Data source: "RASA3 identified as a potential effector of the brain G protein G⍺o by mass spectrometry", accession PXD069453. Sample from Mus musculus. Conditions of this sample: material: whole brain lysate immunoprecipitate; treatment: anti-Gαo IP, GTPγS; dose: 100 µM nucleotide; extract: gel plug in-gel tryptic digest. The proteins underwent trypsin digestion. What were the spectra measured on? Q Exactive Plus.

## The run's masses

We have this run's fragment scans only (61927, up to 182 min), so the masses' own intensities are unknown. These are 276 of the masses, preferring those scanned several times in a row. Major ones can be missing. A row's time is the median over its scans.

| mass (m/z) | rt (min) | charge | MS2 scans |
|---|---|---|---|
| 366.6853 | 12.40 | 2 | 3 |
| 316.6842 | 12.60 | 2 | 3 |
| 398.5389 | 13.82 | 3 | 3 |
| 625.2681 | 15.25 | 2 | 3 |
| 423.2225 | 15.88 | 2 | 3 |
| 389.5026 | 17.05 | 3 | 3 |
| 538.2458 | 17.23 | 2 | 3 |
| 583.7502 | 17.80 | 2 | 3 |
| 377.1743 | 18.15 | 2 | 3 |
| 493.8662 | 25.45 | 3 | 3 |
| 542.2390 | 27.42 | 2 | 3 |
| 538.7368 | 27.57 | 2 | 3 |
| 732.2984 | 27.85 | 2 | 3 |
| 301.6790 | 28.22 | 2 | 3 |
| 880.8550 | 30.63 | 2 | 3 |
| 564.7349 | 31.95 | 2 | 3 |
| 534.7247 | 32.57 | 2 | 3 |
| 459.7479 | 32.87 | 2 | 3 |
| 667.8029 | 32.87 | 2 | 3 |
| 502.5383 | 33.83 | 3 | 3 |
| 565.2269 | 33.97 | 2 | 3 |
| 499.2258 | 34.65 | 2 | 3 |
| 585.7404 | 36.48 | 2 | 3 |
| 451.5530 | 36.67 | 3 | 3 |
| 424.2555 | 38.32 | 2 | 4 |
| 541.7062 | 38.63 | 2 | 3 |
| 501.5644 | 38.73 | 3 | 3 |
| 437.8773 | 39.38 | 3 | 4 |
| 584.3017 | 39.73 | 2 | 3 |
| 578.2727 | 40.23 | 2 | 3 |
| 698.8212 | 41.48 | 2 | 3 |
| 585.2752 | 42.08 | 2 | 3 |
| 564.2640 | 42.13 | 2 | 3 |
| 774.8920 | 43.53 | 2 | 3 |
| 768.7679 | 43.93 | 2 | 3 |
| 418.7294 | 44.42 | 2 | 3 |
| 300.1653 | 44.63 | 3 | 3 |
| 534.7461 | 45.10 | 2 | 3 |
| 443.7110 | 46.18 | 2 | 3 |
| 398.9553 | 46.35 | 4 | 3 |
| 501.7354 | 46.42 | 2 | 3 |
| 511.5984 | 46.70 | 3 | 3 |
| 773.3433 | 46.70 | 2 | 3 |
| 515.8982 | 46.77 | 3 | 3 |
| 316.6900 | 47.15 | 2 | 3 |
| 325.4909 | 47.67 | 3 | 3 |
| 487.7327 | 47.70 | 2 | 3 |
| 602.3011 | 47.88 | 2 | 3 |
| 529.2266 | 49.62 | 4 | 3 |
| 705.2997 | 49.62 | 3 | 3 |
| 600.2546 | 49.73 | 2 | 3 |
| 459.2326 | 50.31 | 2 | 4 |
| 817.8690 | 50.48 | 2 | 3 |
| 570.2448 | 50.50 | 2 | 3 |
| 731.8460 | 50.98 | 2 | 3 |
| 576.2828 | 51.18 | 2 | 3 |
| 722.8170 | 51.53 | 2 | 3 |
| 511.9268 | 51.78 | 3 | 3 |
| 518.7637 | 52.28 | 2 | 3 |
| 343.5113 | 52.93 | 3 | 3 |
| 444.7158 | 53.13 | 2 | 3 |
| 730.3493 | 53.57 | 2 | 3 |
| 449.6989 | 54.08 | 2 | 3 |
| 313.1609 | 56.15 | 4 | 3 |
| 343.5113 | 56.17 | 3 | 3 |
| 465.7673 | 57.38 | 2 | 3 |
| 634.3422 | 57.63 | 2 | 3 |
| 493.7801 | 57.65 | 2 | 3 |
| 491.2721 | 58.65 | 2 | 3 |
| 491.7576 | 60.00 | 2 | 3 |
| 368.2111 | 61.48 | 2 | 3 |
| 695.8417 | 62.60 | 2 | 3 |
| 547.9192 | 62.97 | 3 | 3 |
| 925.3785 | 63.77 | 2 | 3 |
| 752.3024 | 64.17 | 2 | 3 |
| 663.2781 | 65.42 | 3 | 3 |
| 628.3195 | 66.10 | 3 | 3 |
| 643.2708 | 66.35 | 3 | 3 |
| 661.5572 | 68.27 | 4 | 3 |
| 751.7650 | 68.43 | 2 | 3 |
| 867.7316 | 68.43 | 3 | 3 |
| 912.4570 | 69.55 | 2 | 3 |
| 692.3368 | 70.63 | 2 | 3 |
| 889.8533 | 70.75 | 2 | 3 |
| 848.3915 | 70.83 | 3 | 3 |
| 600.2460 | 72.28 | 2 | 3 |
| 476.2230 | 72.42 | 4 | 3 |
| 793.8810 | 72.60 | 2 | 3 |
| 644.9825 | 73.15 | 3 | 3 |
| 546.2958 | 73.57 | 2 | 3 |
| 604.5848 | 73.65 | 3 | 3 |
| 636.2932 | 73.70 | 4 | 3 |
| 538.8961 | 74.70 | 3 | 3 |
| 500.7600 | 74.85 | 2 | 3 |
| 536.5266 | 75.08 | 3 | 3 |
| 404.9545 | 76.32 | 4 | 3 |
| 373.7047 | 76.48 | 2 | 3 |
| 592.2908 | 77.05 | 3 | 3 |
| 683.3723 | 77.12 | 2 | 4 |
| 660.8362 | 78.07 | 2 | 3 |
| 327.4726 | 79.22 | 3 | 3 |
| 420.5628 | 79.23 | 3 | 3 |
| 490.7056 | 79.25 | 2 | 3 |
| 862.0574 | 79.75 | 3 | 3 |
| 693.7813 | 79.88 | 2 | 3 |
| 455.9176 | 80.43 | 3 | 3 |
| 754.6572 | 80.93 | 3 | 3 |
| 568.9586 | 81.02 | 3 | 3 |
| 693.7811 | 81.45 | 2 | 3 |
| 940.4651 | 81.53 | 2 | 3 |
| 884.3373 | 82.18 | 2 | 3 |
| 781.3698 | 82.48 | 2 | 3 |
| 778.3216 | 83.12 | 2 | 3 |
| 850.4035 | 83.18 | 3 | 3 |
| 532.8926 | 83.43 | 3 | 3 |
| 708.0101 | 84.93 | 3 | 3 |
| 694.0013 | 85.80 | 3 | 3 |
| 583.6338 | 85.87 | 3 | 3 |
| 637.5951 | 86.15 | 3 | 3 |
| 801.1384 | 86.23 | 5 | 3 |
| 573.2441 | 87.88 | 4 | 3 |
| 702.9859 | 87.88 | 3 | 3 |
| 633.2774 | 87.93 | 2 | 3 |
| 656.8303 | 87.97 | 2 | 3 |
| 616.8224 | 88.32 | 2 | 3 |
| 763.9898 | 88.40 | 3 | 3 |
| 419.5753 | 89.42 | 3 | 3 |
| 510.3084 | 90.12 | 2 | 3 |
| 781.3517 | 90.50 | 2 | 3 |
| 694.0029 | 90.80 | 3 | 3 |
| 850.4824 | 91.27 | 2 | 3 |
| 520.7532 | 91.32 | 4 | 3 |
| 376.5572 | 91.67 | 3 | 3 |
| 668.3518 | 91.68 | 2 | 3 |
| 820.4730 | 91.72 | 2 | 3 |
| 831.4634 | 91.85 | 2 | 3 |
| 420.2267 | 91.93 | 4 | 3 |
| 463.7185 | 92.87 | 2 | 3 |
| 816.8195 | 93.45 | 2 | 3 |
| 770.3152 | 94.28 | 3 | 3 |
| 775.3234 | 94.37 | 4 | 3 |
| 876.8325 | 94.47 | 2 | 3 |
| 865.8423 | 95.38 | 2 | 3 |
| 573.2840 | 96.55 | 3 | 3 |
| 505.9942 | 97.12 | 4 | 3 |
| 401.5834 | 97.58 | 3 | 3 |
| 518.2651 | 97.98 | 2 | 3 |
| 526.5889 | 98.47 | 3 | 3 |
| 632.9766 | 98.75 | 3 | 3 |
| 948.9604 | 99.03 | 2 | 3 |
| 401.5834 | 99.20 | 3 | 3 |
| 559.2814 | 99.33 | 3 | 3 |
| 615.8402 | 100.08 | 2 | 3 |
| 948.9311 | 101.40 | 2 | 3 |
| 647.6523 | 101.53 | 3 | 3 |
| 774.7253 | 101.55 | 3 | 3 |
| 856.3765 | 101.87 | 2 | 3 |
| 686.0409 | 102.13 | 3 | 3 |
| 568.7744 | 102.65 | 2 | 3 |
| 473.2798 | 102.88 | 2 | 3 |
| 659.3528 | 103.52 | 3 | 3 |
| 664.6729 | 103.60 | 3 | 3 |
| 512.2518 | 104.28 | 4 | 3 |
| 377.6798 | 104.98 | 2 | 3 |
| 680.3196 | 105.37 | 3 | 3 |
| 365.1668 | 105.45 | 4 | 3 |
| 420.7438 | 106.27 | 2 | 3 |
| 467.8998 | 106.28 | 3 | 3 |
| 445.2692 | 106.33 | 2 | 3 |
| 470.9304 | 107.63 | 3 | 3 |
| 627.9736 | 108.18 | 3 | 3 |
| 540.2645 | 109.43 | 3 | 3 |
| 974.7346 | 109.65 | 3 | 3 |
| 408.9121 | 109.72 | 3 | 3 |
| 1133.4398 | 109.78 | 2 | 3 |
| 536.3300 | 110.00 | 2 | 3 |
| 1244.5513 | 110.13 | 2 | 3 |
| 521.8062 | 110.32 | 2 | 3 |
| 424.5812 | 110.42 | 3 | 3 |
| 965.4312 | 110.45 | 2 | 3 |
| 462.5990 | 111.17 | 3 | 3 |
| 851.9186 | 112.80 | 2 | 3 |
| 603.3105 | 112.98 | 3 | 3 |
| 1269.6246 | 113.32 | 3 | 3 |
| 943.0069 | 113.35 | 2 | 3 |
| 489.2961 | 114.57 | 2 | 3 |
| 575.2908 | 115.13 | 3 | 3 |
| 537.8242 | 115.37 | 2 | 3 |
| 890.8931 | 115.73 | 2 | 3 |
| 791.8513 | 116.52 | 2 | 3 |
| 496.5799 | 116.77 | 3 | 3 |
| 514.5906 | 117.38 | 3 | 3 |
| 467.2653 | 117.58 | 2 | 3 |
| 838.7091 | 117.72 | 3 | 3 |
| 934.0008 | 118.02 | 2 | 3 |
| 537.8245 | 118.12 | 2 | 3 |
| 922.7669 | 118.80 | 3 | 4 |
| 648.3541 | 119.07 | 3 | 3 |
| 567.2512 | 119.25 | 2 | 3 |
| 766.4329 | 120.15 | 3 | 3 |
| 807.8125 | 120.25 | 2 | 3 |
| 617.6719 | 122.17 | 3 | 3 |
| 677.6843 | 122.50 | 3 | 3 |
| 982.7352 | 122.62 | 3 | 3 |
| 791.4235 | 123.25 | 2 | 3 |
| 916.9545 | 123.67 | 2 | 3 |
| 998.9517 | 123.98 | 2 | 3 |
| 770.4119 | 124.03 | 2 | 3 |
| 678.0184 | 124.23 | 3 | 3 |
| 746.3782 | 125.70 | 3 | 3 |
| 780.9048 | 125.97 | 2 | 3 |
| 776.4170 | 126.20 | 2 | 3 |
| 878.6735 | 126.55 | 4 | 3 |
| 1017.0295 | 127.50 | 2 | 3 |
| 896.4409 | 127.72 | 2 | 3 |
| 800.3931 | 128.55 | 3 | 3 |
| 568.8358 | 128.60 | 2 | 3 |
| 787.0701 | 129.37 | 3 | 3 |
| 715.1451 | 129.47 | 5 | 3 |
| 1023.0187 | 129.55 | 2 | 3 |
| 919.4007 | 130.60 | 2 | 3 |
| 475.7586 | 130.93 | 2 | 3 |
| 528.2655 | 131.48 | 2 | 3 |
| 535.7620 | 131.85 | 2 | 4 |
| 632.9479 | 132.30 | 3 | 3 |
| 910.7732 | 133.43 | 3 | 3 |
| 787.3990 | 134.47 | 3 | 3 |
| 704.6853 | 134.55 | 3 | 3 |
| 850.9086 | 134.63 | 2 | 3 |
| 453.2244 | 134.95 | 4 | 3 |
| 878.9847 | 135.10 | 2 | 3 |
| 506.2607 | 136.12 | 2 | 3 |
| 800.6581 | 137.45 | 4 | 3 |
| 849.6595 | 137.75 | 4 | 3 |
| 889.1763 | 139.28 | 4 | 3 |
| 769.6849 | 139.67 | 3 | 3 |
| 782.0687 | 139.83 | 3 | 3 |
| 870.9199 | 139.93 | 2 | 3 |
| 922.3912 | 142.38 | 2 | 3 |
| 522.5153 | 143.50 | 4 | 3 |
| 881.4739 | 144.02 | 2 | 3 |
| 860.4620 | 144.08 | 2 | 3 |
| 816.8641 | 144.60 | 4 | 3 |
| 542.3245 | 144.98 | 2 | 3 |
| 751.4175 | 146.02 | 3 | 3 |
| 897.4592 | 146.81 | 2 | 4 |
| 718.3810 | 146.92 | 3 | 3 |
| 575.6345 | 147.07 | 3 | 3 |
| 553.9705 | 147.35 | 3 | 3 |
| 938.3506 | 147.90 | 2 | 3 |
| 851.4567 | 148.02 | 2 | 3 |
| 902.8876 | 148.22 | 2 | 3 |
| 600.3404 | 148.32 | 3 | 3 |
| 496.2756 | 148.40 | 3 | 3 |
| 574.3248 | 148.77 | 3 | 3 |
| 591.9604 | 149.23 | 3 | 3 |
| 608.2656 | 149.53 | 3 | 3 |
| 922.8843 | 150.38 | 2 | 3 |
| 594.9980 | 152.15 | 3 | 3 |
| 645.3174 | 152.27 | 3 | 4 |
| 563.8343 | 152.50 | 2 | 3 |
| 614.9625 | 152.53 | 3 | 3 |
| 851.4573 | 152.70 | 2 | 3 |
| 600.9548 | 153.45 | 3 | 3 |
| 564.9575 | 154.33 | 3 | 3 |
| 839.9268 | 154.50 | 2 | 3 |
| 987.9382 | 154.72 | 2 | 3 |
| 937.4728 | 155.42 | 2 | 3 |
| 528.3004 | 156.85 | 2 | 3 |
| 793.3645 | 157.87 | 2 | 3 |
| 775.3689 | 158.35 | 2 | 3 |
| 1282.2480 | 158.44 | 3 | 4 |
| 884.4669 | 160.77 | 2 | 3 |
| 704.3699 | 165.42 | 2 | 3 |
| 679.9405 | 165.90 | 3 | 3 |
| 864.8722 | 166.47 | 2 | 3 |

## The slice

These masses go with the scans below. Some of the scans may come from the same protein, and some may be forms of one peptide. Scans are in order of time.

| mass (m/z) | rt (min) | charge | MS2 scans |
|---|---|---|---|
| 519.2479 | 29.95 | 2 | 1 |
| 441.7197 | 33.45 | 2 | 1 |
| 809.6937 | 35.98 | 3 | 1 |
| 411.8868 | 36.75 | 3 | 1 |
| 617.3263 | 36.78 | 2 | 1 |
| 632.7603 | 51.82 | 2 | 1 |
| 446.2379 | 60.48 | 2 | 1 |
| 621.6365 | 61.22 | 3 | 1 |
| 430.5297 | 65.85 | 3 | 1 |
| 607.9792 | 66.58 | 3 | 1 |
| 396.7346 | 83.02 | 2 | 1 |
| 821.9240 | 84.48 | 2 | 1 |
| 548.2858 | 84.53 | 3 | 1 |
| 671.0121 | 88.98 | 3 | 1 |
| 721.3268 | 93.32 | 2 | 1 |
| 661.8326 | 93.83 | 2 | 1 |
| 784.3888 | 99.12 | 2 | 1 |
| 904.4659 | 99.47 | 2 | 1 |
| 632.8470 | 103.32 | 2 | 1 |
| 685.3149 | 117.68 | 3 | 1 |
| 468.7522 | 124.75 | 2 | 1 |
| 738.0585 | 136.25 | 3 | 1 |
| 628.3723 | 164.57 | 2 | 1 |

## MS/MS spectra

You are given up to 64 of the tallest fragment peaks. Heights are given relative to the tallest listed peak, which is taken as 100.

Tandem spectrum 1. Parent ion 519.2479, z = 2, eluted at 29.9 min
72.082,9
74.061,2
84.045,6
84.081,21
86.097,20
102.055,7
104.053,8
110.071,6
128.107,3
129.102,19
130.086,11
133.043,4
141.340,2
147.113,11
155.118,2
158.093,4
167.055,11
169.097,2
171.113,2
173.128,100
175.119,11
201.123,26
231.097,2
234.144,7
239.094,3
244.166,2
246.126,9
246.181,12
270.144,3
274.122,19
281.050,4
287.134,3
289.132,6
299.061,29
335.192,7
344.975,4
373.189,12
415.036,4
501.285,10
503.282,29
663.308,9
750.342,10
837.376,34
Assignment: SLSSC(+57.02)PATSK
Estimated confidence: 99%
From: Unconventional myosin-VI (Myo6, V9GX76)
Annotated peaks: 173.128 is a2, 837.376 is y8, 503.282 is y5, 201.123 is b2, 84.081 is imm. K-NH3, 86.097 is imm. L/I, 129.102 is y1-H2O, 147.113 is y1, 130.086 is y1-NH3, 750.342 is y7, 663.308 is y6, 234.144 is y2, 335.192 is y3, 133.043 is imm. C(cam), 270.144 is b3-H2O, 169.097 is int. PA, 74.061 is imm. T

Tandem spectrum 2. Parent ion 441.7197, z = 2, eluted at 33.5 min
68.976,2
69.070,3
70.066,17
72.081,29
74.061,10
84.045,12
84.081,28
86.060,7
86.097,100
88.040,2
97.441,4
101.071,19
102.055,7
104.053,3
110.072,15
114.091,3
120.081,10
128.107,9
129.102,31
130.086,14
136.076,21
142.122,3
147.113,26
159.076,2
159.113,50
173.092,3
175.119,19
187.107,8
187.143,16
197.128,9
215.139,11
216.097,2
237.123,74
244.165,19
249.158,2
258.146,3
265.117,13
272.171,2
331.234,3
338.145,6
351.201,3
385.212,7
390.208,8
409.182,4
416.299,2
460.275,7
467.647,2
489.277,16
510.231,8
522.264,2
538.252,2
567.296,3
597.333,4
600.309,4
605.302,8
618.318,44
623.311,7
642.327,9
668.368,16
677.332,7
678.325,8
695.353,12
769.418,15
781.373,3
Assignment: TYEVTNR
Estimated confidence: 99%
From: Nitric oxide synthase 1 (Nos1, Q9Z0J4)
Annotated peaks: 237.123 is a2, 618.318 is y5, 72.081 is imm. V, 136.076 is imm. Y, 175.119 is y1, 489.277 is y4, 265.117 is b2, 84.045 is imm. E-H2O, 74.061 is a1, 390.208 is y3, 102.055 is imm. E, 600.309 is y5-H2O, 781.373 is y6
Probable co-eluting peptide: ITAHEALK, charge 2, m/z 441.76; its peaks: 147.113 is y1, 215.139 is b2, 331.234 is y3, 460.275 is y4, 597.333 is y5, 623.311 is b6, 668.368 is y6, 769.418 is y7

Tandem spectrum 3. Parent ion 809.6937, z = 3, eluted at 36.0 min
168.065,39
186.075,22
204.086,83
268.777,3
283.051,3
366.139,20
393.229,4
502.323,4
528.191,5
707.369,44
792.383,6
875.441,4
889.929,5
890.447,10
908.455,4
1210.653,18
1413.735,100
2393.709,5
Assignment: no confident match

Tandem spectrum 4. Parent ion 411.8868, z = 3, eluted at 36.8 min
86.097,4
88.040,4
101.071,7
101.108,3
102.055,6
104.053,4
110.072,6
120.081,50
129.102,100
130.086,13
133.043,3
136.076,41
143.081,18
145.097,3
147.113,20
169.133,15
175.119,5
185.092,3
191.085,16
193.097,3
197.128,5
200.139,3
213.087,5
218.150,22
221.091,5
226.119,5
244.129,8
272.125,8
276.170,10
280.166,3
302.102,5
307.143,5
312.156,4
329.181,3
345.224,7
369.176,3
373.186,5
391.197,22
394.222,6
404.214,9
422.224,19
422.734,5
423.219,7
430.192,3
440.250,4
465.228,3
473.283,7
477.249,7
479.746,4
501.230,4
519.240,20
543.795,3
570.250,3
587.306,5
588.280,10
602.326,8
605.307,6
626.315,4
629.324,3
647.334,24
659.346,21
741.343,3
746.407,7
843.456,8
Assignment: FKDPVKDGEAK
Estimated confidence: 99%
From: V-type proton ATPase catalytic subunit A (Atp6v1a, P50516)
Annotated peaks: 129.102 is y1-H2O, 120.081 is imm. F, 647.334 is y6, 391.197 is b3, 218.150 is y2, 147.113 is y1, 519.240 is y5, 130.086 is y1-NH3, 276.170 is b2, 404.214 is y4, 843.456 is y8, 746.407 is y7, 102.055 is imm. E, 373.186 is b3-H2O, 479.746 is y9²⁺, 626.315 is int. PVKDGE, 440.250 is int. KDPV, 88.040 is imm. D, 312.156 is int. DPV, 501.230 is y5-H2O, 200.139 is y2-H2O, 629.324 is y6-H2O, 543.795 is y10²⁺, 101.108 is imm. K, 329.181 is y3-H2O, 430.192 is int. KDGE

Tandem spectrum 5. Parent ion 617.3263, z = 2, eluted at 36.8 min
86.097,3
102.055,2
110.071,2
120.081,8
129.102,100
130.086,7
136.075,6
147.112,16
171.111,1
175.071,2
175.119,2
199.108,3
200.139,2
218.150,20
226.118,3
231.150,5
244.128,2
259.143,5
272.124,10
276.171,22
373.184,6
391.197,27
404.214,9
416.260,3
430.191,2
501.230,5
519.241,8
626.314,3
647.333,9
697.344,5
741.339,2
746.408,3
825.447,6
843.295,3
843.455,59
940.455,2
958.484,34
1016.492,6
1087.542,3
The same neutral mass as scan 4, at another charge and at about the same time. Recurring here: scan 4's b3, y1, y2, y4, y5, y6, y7 and y8.
Assignment: FKDPVKDGEAK
Estimated confidence: 99%
From: V-type proton ATPase catalytic subunit A (Atp6v1a, P50516)
Annotated peaks: 129.102 is y1-H2O, 843.455 is y8, 958.484 is y9, 391.197 is b3, 276.171 is b2, 218.150 is y2, 147.112 is y1, 404.214 is y4, 647.333 is y6, 120.081 is imm. F, 519.241 is y5, 130.086 is y1-NH3, 825.447 is y8-H2O, 373.184 is b3-H2O, 501.230 is y5-H2O, 259.143 is b2-NH3, 626.314 is int. PVKDGE, 746.408 is y7, 1087.542 is b10, 244.128 is int. KD, 200.139 is y2-H2O, 430.191 is int. KDGE, 102.055 is imm. E

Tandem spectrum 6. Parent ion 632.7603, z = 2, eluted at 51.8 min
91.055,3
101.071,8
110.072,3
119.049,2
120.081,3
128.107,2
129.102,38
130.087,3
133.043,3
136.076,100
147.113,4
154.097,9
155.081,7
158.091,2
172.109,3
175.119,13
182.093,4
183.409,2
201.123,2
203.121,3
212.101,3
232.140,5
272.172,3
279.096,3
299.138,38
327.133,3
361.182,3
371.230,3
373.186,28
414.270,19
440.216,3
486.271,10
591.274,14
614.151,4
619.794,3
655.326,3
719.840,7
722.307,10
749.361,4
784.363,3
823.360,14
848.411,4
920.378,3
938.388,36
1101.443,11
Assignment: YYDTMTEEGR
Estimated confidence: 99%
From: Sodium/potassium/calcium exchanger 2 (Slc24a2, Q8BUN9)
Annotated peaks: 136.076 is imm. Y, 299.138 is a2, 938.388 is y8, 591.274 is y5, 823.360 is y7, 175.119 is y1, 1101.443 is y9, 722.307 is y6, 232.140 is y2, 920.378 is y8-H2O, 327.133 is b2, 279.096 is int. YD, 361.182 is y3, 158.091 is y1-NH3

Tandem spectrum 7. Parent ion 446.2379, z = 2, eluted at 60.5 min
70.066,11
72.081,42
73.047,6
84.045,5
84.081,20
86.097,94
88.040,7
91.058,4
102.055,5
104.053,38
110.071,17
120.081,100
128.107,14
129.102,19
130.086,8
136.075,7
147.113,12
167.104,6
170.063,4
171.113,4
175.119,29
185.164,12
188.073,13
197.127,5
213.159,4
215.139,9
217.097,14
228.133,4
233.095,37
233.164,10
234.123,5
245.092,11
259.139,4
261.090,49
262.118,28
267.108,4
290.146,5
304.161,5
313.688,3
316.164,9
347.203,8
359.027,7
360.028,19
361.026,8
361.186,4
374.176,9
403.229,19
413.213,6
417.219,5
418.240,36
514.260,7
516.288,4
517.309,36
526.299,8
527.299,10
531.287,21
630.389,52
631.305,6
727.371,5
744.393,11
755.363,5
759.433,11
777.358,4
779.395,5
Assignment: FNVQVER
Estimated confidence: 99%
From: Sodium/potassium/calcium exchanger 2 (Slc24a2, Q8BUN9)
Annotated peaks: 120.081 is imm. F, 72.081 is imm. V, 175.119 is y1, 262.118 is b2, 531.287 is y4, 403.229 is y3, 744.393 is y6, 245.092 is b2-NH3, 514.260 is y4-NH3, 727.371 is y6-NH3, 84.045 is imm. E-H2O, 304.161 is y2, 234.123 is a2, 102.055 is imm. E, 361.186 is b3

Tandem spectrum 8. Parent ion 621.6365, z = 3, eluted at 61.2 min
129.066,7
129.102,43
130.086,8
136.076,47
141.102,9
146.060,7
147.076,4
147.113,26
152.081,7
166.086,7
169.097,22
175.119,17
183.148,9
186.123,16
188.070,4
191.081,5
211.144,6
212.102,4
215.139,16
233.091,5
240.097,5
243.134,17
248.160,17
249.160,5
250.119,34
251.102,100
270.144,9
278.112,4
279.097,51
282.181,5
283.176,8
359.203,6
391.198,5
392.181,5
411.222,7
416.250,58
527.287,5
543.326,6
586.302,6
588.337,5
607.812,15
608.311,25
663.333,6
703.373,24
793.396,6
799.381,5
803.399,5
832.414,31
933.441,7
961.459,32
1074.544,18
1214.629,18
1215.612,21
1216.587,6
Assignment: unidentified

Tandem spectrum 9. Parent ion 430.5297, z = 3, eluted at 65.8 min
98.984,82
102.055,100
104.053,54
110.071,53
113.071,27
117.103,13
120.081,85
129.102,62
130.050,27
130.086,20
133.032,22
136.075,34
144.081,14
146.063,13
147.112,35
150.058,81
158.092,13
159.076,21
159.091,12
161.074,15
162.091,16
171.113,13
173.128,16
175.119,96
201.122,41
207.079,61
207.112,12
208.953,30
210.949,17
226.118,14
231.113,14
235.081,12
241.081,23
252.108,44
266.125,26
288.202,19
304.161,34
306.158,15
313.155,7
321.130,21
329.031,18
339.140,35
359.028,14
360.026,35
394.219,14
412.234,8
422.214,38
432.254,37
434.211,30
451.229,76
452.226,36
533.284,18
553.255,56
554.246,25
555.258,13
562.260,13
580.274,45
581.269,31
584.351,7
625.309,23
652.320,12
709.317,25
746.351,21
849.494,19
Assignment: NHSLEEEFER
Estimated confidence: 99%
From: PEX5-related protein (Pex5l, Q8C437)
Annotated peaks: 102.055 is imm. E, 175.119 is y1, 120.081 is imm. F, 451.229 is y3, 110.071 is imm. H, 580.274 is y4, 252.108 is b2, 452.226 is b4, 339.140 is b3, 304.161 is y2, 581.269 is b5, 434.211 is b4-H2O, 709.317 is y5, 321.130 is b3-H2O, 226.118 is y3²⁺, 562.260 is y4-H2O, 158.092 is y1-NH3, 235.081 is b2-NH3

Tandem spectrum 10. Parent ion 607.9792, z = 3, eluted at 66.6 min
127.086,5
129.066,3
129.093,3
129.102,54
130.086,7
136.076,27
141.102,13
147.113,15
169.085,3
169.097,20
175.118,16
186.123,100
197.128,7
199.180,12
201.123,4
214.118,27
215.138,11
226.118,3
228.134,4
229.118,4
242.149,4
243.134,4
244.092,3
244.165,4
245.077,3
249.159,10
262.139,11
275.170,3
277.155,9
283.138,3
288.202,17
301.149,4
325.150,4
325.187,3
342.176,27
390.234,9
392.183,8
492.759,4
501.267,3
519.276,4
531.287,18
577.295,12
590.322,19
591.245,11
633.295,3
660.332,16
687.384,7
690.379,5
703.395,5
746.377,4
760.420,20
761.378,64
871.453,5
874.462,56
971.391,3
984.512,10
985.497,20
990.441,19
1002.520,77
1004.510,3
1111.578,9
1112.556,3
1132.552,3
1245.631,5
Assignment: GKDLYLEDQGLAEKDK
Estimated confidence: 99%
From: Microtubule-associated protein 1A (Map1a, Q9QYR6)
Annotated peaks: 186.123 is b2, 129.102 is y1-H2O, 136.076 is imm. Y, 169.097 is b2-NH3, 985.497 is y9-H2O, 760.420 is y7, 147.113 is y1, 577.295 is b5, 262.139 is y2, 390.234 is y3, 392.183 is int. DLY, 130.086 is y1-NH3, 690.379 is b6, 703.395 is y6, 871.453 is y8-NH3, 1245.631 is y11, 519.276 is y4, 242.149 is int. GLA, 301.149 is b3, 501.267 is y4-H2O, 283.138 is b3-H2O, 1132.552 is y10

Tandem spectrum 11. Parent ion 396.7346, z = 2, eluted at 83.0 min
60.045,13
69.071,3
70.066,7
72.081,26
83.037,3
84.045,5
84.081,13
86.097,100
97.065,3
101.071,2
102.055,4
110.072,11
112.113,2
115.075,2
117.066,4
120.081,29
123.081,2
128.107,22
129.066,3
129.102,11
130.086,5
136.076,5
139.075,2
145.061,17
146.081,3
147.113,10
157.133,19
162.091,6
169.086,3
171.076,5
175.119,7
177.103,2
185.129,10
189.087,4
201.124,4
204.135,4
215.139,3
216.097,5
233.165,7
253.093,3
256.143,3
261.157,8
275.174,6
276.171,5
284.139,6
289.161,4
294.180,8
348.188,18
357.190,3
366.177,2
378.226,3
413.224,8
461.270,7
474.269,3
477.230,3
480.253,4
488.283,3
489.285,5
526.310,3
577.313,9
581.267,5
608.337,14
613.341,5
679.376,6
Assignment: LAFLSGGK
Estimated confidence: 99%
From: SEC14 domain and spectrin repeat-containing protein 1 (Sestd1, Q80UK0)
Annotated peaks: 86.097 is imm. L/I, 120.081 is imm. F, 157.133 is a2, 348.188 is y4, 145.061 is int. SG, 608.337 is y6, 84.081 is imm. K-NH3, 60.045 is imm. S, 129.102 is y1-H2O, 147.113 is y1, 185.129 is b2, 261.157 is y3, 461.270 is y5, 679.376 is y7, 130.086 is y1-NH3, 201.124 is int. LS, 117.066 is int. SG-CO, 204.135 is y2

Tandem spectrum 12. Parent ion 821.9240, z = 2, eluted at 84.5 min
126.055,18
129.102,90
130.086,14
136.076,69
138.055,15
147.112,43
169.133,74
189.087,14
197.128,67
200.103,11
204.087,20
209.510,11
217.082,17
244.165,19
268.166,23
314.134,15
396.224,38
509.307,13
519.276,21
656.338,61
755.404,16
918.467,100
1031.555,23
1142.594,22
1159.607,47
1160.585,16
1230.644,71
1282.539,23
Assignment: SEPVAQIYVHGDSLK
Estimated confidence: 99%
From: Long-chain-fatty-acid--CoA ligase 6 (Acsl6, Q91WC3)
Annotated peaks: 918.467 is y8, 129.102 is y1-H2O, 169.133 is int. PV-CO, 1230.644 is y11, 136.076 is imm. Y, 197.128 is int. PV, 656.338 is y6, 1159.607 is y10, 147.112 is y1, 396.224 is int. PVAQ, 1031.555 is y9, 268.166 is int. PVA, 1142.594 is y10-NH3, 519.276 is y5, 217.082 is b2, 755.404 is y7, 314.134 is b3, 189.087 is a2, 130.086 is y1-NH3, 509.307 is int. PVAQI, 200.103 is int. AQ

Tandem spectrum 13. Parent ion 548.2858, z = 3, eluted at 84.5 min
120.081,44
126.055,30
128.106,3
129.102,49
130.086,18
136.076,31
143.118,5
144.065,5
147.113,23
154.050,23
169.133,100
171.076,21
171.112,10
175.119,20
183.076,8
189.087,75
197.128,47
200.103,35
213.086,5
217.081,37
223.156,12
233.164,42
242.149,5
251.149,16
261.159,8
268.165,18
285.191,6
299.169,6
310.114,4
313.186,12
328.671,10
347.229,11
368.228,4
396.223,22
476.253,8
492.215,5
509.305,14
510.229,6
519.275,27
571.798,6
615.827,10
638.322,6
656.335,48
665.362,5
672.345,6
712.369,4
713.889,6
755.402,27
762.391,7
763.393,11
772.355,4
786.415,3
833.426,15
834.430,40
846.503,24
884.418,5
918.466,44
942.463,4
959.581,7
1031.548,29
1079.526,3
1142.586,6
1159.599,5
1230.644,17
Same neutral mass as scan 12, in a different charge state and at about the same time. Shared peaks include that scan's y1, y5, y6, y7, y8, y9, y10 and y11.
Assignment: SEPVAQIYVHGDSLK
Estimated confidence: 99%
From: Long-chain-fatty-acid--CoA ligase 6 (Acsl6, Q91WC3)
Annotated peaks: 189.087 is a2, 129.102 is y1-H2O, 656.335 is y6, 918.466 is y8, 217.081 is b2, 136.076 is imm. Y, 1031.548 is y9, 755.402 is y7, 519.275 is y5, 147.113 is y1, 396.223 is int. PVAQ, 268.165 is int. PVA, 130.086 is y1-NH3, 1230.644 is y11, 509.305 is int. PVAQI, 313.186 is int. AQI, 347.229 is y3, 615.827 is y11²⁺, 328.671 is y6²⁺, 476.253 is int. AQIY, 299.169 is int. VAQ, 638.322 is y6-H2O, 571.798 is y10-NH3²⁺, 713.889 is y13²⁺, 1142.586 is y10-NH3, 1159.599 is y10, 665.362 is y12²⁺, 310.114 is int. HGD

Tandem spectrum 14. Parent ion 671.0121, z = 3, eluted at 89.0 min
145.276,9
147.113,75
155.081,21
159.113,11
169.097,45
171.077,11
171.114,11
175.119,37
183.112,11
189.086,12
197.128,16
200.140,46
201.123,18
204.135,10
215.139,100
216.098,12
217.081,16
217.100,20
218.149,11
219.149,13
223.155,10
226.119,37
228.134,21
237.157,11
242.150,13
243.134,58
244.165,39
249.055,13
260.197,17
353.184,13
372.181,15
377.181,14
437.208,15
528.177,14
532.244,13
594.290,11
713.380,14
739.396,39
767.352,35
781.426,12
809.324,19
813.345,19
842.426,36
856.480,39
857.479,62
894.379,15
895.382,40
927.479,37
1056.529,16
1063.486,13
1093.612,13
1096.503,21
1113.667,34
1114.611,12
Assignment: LEEVNKEIESTSTYQLK
Estimated confidence: 99%
From: Nitric oxide synthase 1 (Nos1, Q9Z0J4)
Annotated peaks: 215.139 is a2, 147.113 is y1, 243.134 is b2, 739.396 is y6, 927.479 is y8, 842.426 is b7, 260.197 is y2, 1056.529 is y9, 372.181 is b3, 713.380 is b6

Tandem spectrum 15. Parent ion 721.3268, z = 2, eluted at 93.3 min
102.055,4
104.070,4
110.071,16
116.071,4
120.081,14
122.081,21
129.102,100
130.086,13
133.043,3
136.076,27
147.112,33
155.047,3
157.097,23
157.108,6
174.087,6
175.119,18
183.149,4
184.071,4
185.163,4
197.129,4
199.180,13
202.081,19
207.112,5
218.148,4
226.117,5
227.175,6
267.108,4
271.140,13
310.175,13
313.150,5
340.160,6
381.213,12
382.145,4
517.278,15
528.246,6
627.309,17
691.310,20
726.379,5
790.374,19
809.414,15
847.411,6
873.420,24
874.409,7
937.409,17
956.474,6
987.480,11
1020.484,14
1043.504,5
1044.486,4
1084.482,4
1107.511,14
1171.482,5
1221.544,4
Assignment: GVNSFM(+15.99)VYM(+15.99)AYK
Estimated confidence: 99%
From: Dihydropyrimidinase-related protein 3 (Dpysl3, Q62188)
Annotated peaks: 129.102 is a2, 147.112 is y1, 136.076 is imm. Y, 873.420 is y7-CH4SO, 157.097 is b2, 691.310 is y5, 790.374 is y6, 202.081 is int. NS, 937.409 is y7, 627.309 is y5-CH4SO, 120.081 is imm. F, 1107.511 is y9-CH4SO, 1020.484 is y8-CH4SO, 310.175 is y2, 130.086 is y1-NH3, 271.140 is b3, 381.213 is y3, 528.246 is y4, 174.087 is int. NS-CO, 340.160 is b4-H2O, 726.379 is y6-CH4SO, 1084.482 is y8, 382.145 is int. SFM(+15.99), 184.071 is int. NS-H2O

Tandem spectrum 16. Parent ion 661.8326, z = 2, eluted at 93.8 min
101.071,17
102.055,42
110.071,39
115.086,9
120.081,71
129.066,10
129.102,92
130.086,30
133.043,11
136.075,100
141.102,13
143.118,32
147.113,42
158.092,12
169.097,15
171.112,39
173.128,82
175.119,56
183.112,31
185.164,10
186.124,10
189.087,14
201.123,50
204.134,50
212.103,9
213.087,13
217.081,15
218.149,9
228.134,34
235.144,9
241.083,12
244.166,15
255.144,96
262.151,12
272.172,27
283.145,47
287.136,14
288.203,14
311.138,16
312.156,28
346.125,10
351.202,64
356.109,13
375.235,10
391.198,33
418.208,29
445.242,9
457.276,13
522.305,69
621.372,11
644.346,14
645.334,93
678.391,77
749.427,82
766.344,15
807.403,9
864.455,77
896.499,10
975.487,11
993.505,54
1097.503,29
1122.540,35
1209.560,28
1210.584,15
Assignment: LSEEDAGVFISR
Estimated confidence: 99%
From: Nitric oxide synthase 1 (Nos1, Q9Z0J4)
Annotated peaks: 749.427 is y7, 173.128 is a2, 678.391 is y6, 864.455 is y8, 120.081 is imm. F, 522.305 is y4, 175.119 is y1, 993.505 is y9, 201.123 is b2, 102.055 is imm. E, 1122.540 is y10, 228.134 is int. AGV, 183.112 is b2-H2O, 312.156 is b3-H2O, 158.092 is y1-NH3, 262.151 is y2, 621.372 is y5, 975.487 is y9-H2O, 346.125 is int. SEE, 375.235 is y3

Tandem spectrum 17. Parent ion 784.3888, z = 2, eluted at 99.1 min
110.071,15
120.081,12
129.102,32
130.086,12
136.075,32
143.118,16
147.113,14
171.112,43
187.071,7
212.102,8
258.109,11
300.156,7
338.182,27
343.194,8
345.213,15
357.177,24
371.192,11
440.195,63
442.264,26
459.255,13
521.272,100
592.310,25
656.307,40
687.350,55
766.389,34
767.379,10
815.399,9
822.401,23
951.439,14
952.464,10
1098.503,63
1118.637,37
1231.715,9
Assignment: VAEGIFETEAPGGYK
Estimated confidence: 99%
From: Glyoxalase domain-containing protein 4 (Glod4, Q9CPV4)
Annotated peaks: 521.272 is y5, 1098.503 is y10, 171.112 is b2, 136.075 is imm. Y, 129.102 is y1-H2O, 592.310 is y6, 357.177 is b4, 822.401 is y8, 143.118 is a2, 951.439 is y9, 147.113 is y1, 130.086 is y1-NH3, 120.081 is imm. F, 371.192 is int. AEGI, 258.109 is int. AEG, 212.102 is int. PGG, 300.156 is b3, 187.071 is int. EG

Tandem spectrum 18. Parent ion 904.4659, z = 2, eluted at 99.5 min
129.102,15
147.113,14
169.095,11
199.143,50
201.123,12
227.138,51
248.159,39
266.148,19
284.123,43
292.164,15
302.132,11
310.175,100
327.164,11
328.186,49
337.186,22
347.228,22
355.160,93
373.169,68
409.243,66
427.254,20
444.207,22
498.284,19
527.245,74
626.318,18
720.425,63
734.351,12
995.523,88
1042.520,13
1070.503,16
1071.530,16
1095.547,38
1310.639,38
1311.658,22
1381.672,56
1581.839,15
Assignment: (+42.01)-AITVASQTNC(+57.02)PLYVTK
Estimated confidence: 85%
Lower-ranked matches: other (prob. 15%)
From: Dihydropyrimidinase-related protein 3 (Dpysl3, Q62188)
Annotated peaks: 310.175 is b3-H2O, 409.243 is b4-H2O, 720.425 is y6, 1381.672 is y12, 227.138 is b2, 199.143 is a2, 328.186 is b3, 248.159 is y2, 1095.547 is y9, 1310.639 is y11, 347.228 is y3, 427.254 is b4, 129.102 is y1-H2O, 147.113 is y1, 201.123 is int. TV

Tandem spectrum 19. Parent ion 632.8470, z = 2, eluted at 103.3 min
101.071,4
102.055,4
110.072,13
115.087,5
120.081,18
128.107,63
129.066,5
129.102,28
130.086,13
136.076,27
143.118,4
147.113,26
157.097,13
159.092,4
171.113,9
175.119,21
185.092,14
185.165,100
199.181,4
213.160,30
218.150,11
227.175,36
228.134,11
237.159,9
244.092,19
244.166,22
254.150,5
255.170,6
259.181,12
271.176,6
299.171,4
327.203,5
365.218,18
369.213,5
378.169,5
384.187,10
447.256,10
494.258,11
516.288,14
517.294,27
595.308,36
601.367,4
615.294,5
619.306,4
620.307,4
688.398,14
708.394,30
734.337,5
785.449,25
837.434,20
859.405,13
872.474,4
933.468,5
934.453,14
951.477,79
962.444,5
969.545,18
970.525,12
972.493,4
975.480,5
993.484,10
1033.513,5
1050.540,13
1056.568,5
Assignment: not identified

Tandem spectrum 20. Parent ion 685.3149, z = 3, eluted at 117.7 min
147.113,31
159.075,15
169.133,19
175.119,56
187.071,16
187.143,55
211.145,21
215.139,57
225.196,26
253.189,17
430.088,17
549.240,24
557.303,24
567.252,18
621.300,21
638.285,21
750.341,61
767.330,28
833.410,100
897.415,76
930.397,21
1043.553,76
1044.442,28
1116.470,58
Assignment: N(+0.98)HQSVAEYNIFEGM(+15.99)ELR
Estimated confidence: 85%
Lower-ranked matches: NHQ(+0.98)SVAEYNIFEGM(+15.99)ELR (prob. 10%)
Positional isomers that this scan does not fully resolve.
From: Dihydropyrimidinase-related protein 3 (Dpysl3, Q62188)
Annotated peaks (first sequence): 833.410 is y7-CH4SO, 897.415 is y7, 750.341 is y6, 175.119 is y1, 767.330 is b7, 1044.442 is b9, 549.240 is b5-H2O, 557.303 is y5-CH4SO, 930.397 is b8, 621.300 is y5, 638.285 is b6, 567.252 is b5

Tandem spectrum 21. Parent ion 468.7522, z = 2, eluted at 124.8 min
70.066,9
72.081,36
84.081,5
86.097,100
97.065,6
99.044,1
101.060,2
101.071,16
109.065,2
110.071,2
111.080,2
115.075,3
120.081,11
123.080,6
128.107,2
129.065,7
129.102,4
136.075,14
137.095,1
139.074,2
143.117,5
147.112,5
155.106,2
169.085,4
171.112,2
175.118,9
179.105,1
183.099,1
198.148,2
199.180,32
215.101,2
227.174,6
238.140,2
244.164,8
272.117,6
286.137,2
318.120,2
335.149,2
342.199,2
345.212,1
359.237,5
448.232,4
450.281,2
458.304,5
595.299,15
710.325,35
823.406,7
Assignment: LLDFLC(+57.02)R
Estimated confidence: 99%
From: Serine/threonine-protein phosphatase 6 regulatory subunit 2 (Ppp6r2, Q8R3Q2)
Annotated peaks: 86.097 is imm. L/I, 710.325 is y5, 199.180 is a2, 595.299 is y4, 120.081 is imm. F, 175.118 is y1, 823.406 is y6, 227.174 is b2, 448.232 is y3, 318.120 is y2-NH3, 342.199 is b3, 335.149 is y2

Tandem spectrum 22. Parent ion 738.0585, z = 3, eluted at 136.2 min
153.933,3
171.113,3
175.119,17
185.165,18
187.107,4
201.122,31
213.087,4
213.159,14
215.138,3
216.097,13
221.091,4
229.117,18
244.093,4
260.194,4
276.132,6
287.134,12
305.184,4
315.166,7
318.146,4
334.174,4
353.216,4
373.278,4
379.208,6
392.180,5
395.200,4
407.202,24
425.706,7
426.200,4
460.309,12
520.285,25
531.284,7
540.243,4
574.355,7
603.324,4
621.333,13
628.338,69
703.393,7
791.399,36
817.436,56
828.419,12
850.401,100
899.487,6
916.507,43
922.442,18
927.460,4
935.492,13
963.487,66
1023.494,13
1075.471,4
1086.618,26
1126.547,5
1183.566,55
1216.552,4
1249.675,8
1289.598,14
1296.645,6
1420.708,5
Assignment: (+26.02)-VGSHITGGDIYGIVNENSLIK
Estimated confidence: 70%
Lower-ranked matches: other (prob. 30%)
From: V-type proton ATPase catalytic subunit A (Atp6v1a, P50516), if the peptide is right
Annotated peaks: 850.401 is b9, 963.487 is b10, 817.436 is y7, 1183.566 is b12, 916.507 is y8, 201.122 is int. SL, 1086.618 is y10, 520.285 is b5, 407.202 is b4, 229.117 is int. DI, 185.165 is int. IV-CO, 213.159 is int. IV, 621.333 is b6, 935.492 is a10, 216.097 is int. TGG, 460.309 is y4, 1249.675 is y11, 574.355 is y5, 703.393 is y6, 425.706 is b9²⁺, 315.166 is int. NSL, 379.208 is a4, 1296.645 is b13, 899.487 is y8-NH3, 1126.547 is b11, 392.180 is int. DIY, 260.194 is y2, 221.091 is int. YG, 334.174 is int. IYG, 603.324 is b6-H2O, 244.093 is int. NE, 373.278 is y3, 395.200 is int. GSHI, 215.138 is int. IT, 171.113 is int. GI

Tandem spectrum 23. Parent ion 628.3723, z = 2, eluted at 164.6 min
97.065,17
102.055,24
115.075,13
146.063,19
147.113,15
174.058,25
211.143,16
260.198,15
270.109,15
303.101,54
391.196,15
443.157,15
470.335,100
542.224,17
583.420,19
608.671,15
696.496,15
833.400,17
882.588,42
Assignment: (+42.01)-MEASVILPILK
Estimated confidence: 99%
From: SEC14 domain and spectrin repeat-containing protein 1 (Sestd1, Q80UK0)
Annotated peaks: 470.335 is y4, 303.101 is b2, 882.588 is y8, 174.058 is b1, 102.055 is imm. E, 146.063 is a1, 583.420 is y5, 542.224 is b5-H2O, 211.143 is int. LP, 443.157 is b4-H2O, 260.198 is y2, 696.496 is y6, 147.113 is y1

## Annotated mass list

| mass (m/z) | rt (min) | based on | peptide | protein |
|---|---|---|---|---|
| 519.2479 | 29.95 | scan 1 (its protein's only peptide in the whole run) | SLSSC(+57.02)PATSK | Myo6 (rests on one peptide) |
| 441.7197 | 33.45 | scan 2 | TYEVTNR | Nos1 |
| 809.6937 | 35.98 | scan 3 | unassigned | - |
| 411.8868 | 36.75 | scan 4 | FKDPVKDGEAK | Atp6v1a |
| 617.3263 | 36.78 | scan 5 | FKDPVKDGEAK | Atp6v1a |
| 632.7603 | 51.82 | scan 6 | YYDTMTEEGR | Slc24a2 |
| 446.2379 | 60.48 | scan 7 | FNVQVER | Slc24a2 |
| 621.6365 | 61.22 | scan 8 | unassigned | - |
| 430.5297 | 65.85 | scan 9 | NHSLEEEFER | Pex5l |
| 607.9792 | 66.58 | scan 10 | GKDLYLEDQGLAEKDK | Map1a |
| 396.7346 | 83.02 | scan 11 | LAFLSGGK | Sestd1 |
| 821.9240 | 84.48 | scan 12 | SEPVAQIYVHGDSLK | Acsl6 |
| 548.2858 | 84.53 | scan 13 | SEPVAQIYVHGDSLK | Acsl6 |
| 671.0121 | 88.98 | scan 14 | LEEVNKEIESTSTYQLK | Nos1 |
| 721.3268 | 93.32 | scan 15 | GVNSFM(+15.99)VYM(+15.99)AYK | Dpysl3 |
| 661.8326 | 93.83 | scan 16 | LSEEDAGVFISR | Nos1 |
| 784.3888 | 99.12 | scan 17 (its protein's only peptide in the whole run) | VAEGIFETEAPGGYK | Glod4 (rests on one peptide) |
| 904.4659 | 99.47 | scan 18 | (+42.01)-AITVASQTNC(+57.02)PLYVTK | Dpysl3 |
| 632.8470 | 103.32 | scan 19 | unassigned | - |
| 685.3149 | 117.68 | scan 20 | N(+0.98)HQSVAEYNIFEGM(+15.99)ELR (site uncertain) | Dpysl3 |
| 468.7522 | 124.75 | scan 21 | LLDFLC(+57.02)R | Ppp6r2 |
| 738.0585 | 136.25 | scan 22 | (+26.02)-VGSHITGGDIYGIVNENSLIK (uncertain) | Atp6v1a, if the peptide is right |
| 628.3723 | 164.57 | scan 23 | (+42.01)-MEASVILPILK | Sestd1 |

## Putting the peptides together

- Scans 2, 14 and 16: 3 peptides of Nitric oxide synthase 1 (Nos1, Q9Z0J4). These scans cover residues 381-397, 1372-1383 and 1401-1407 of its 1429 residues.
- Scans 6 and 7: 2 peptides of Sodium/potassium/calcium exchanger 2 (Slc24a2, Q8BUN9). These scans cover residues 283-289 and 370-379 of its 666 residues.
- Scans 11 and 23: 2 peptides of SEC14 domain and spectrin repeat-containing protein 1 (Sestd1, Q80UK0). These scans cover residues 1-11 and 14-21 of its 696 residues.
- Scans 15, 18 and 20: 3 peptides of Dihydropyrimidinase-related protein 3 (Dpysl3, Q62188). These scans cover residues 160-171, 239-254 and 424-440 of its 570 residues.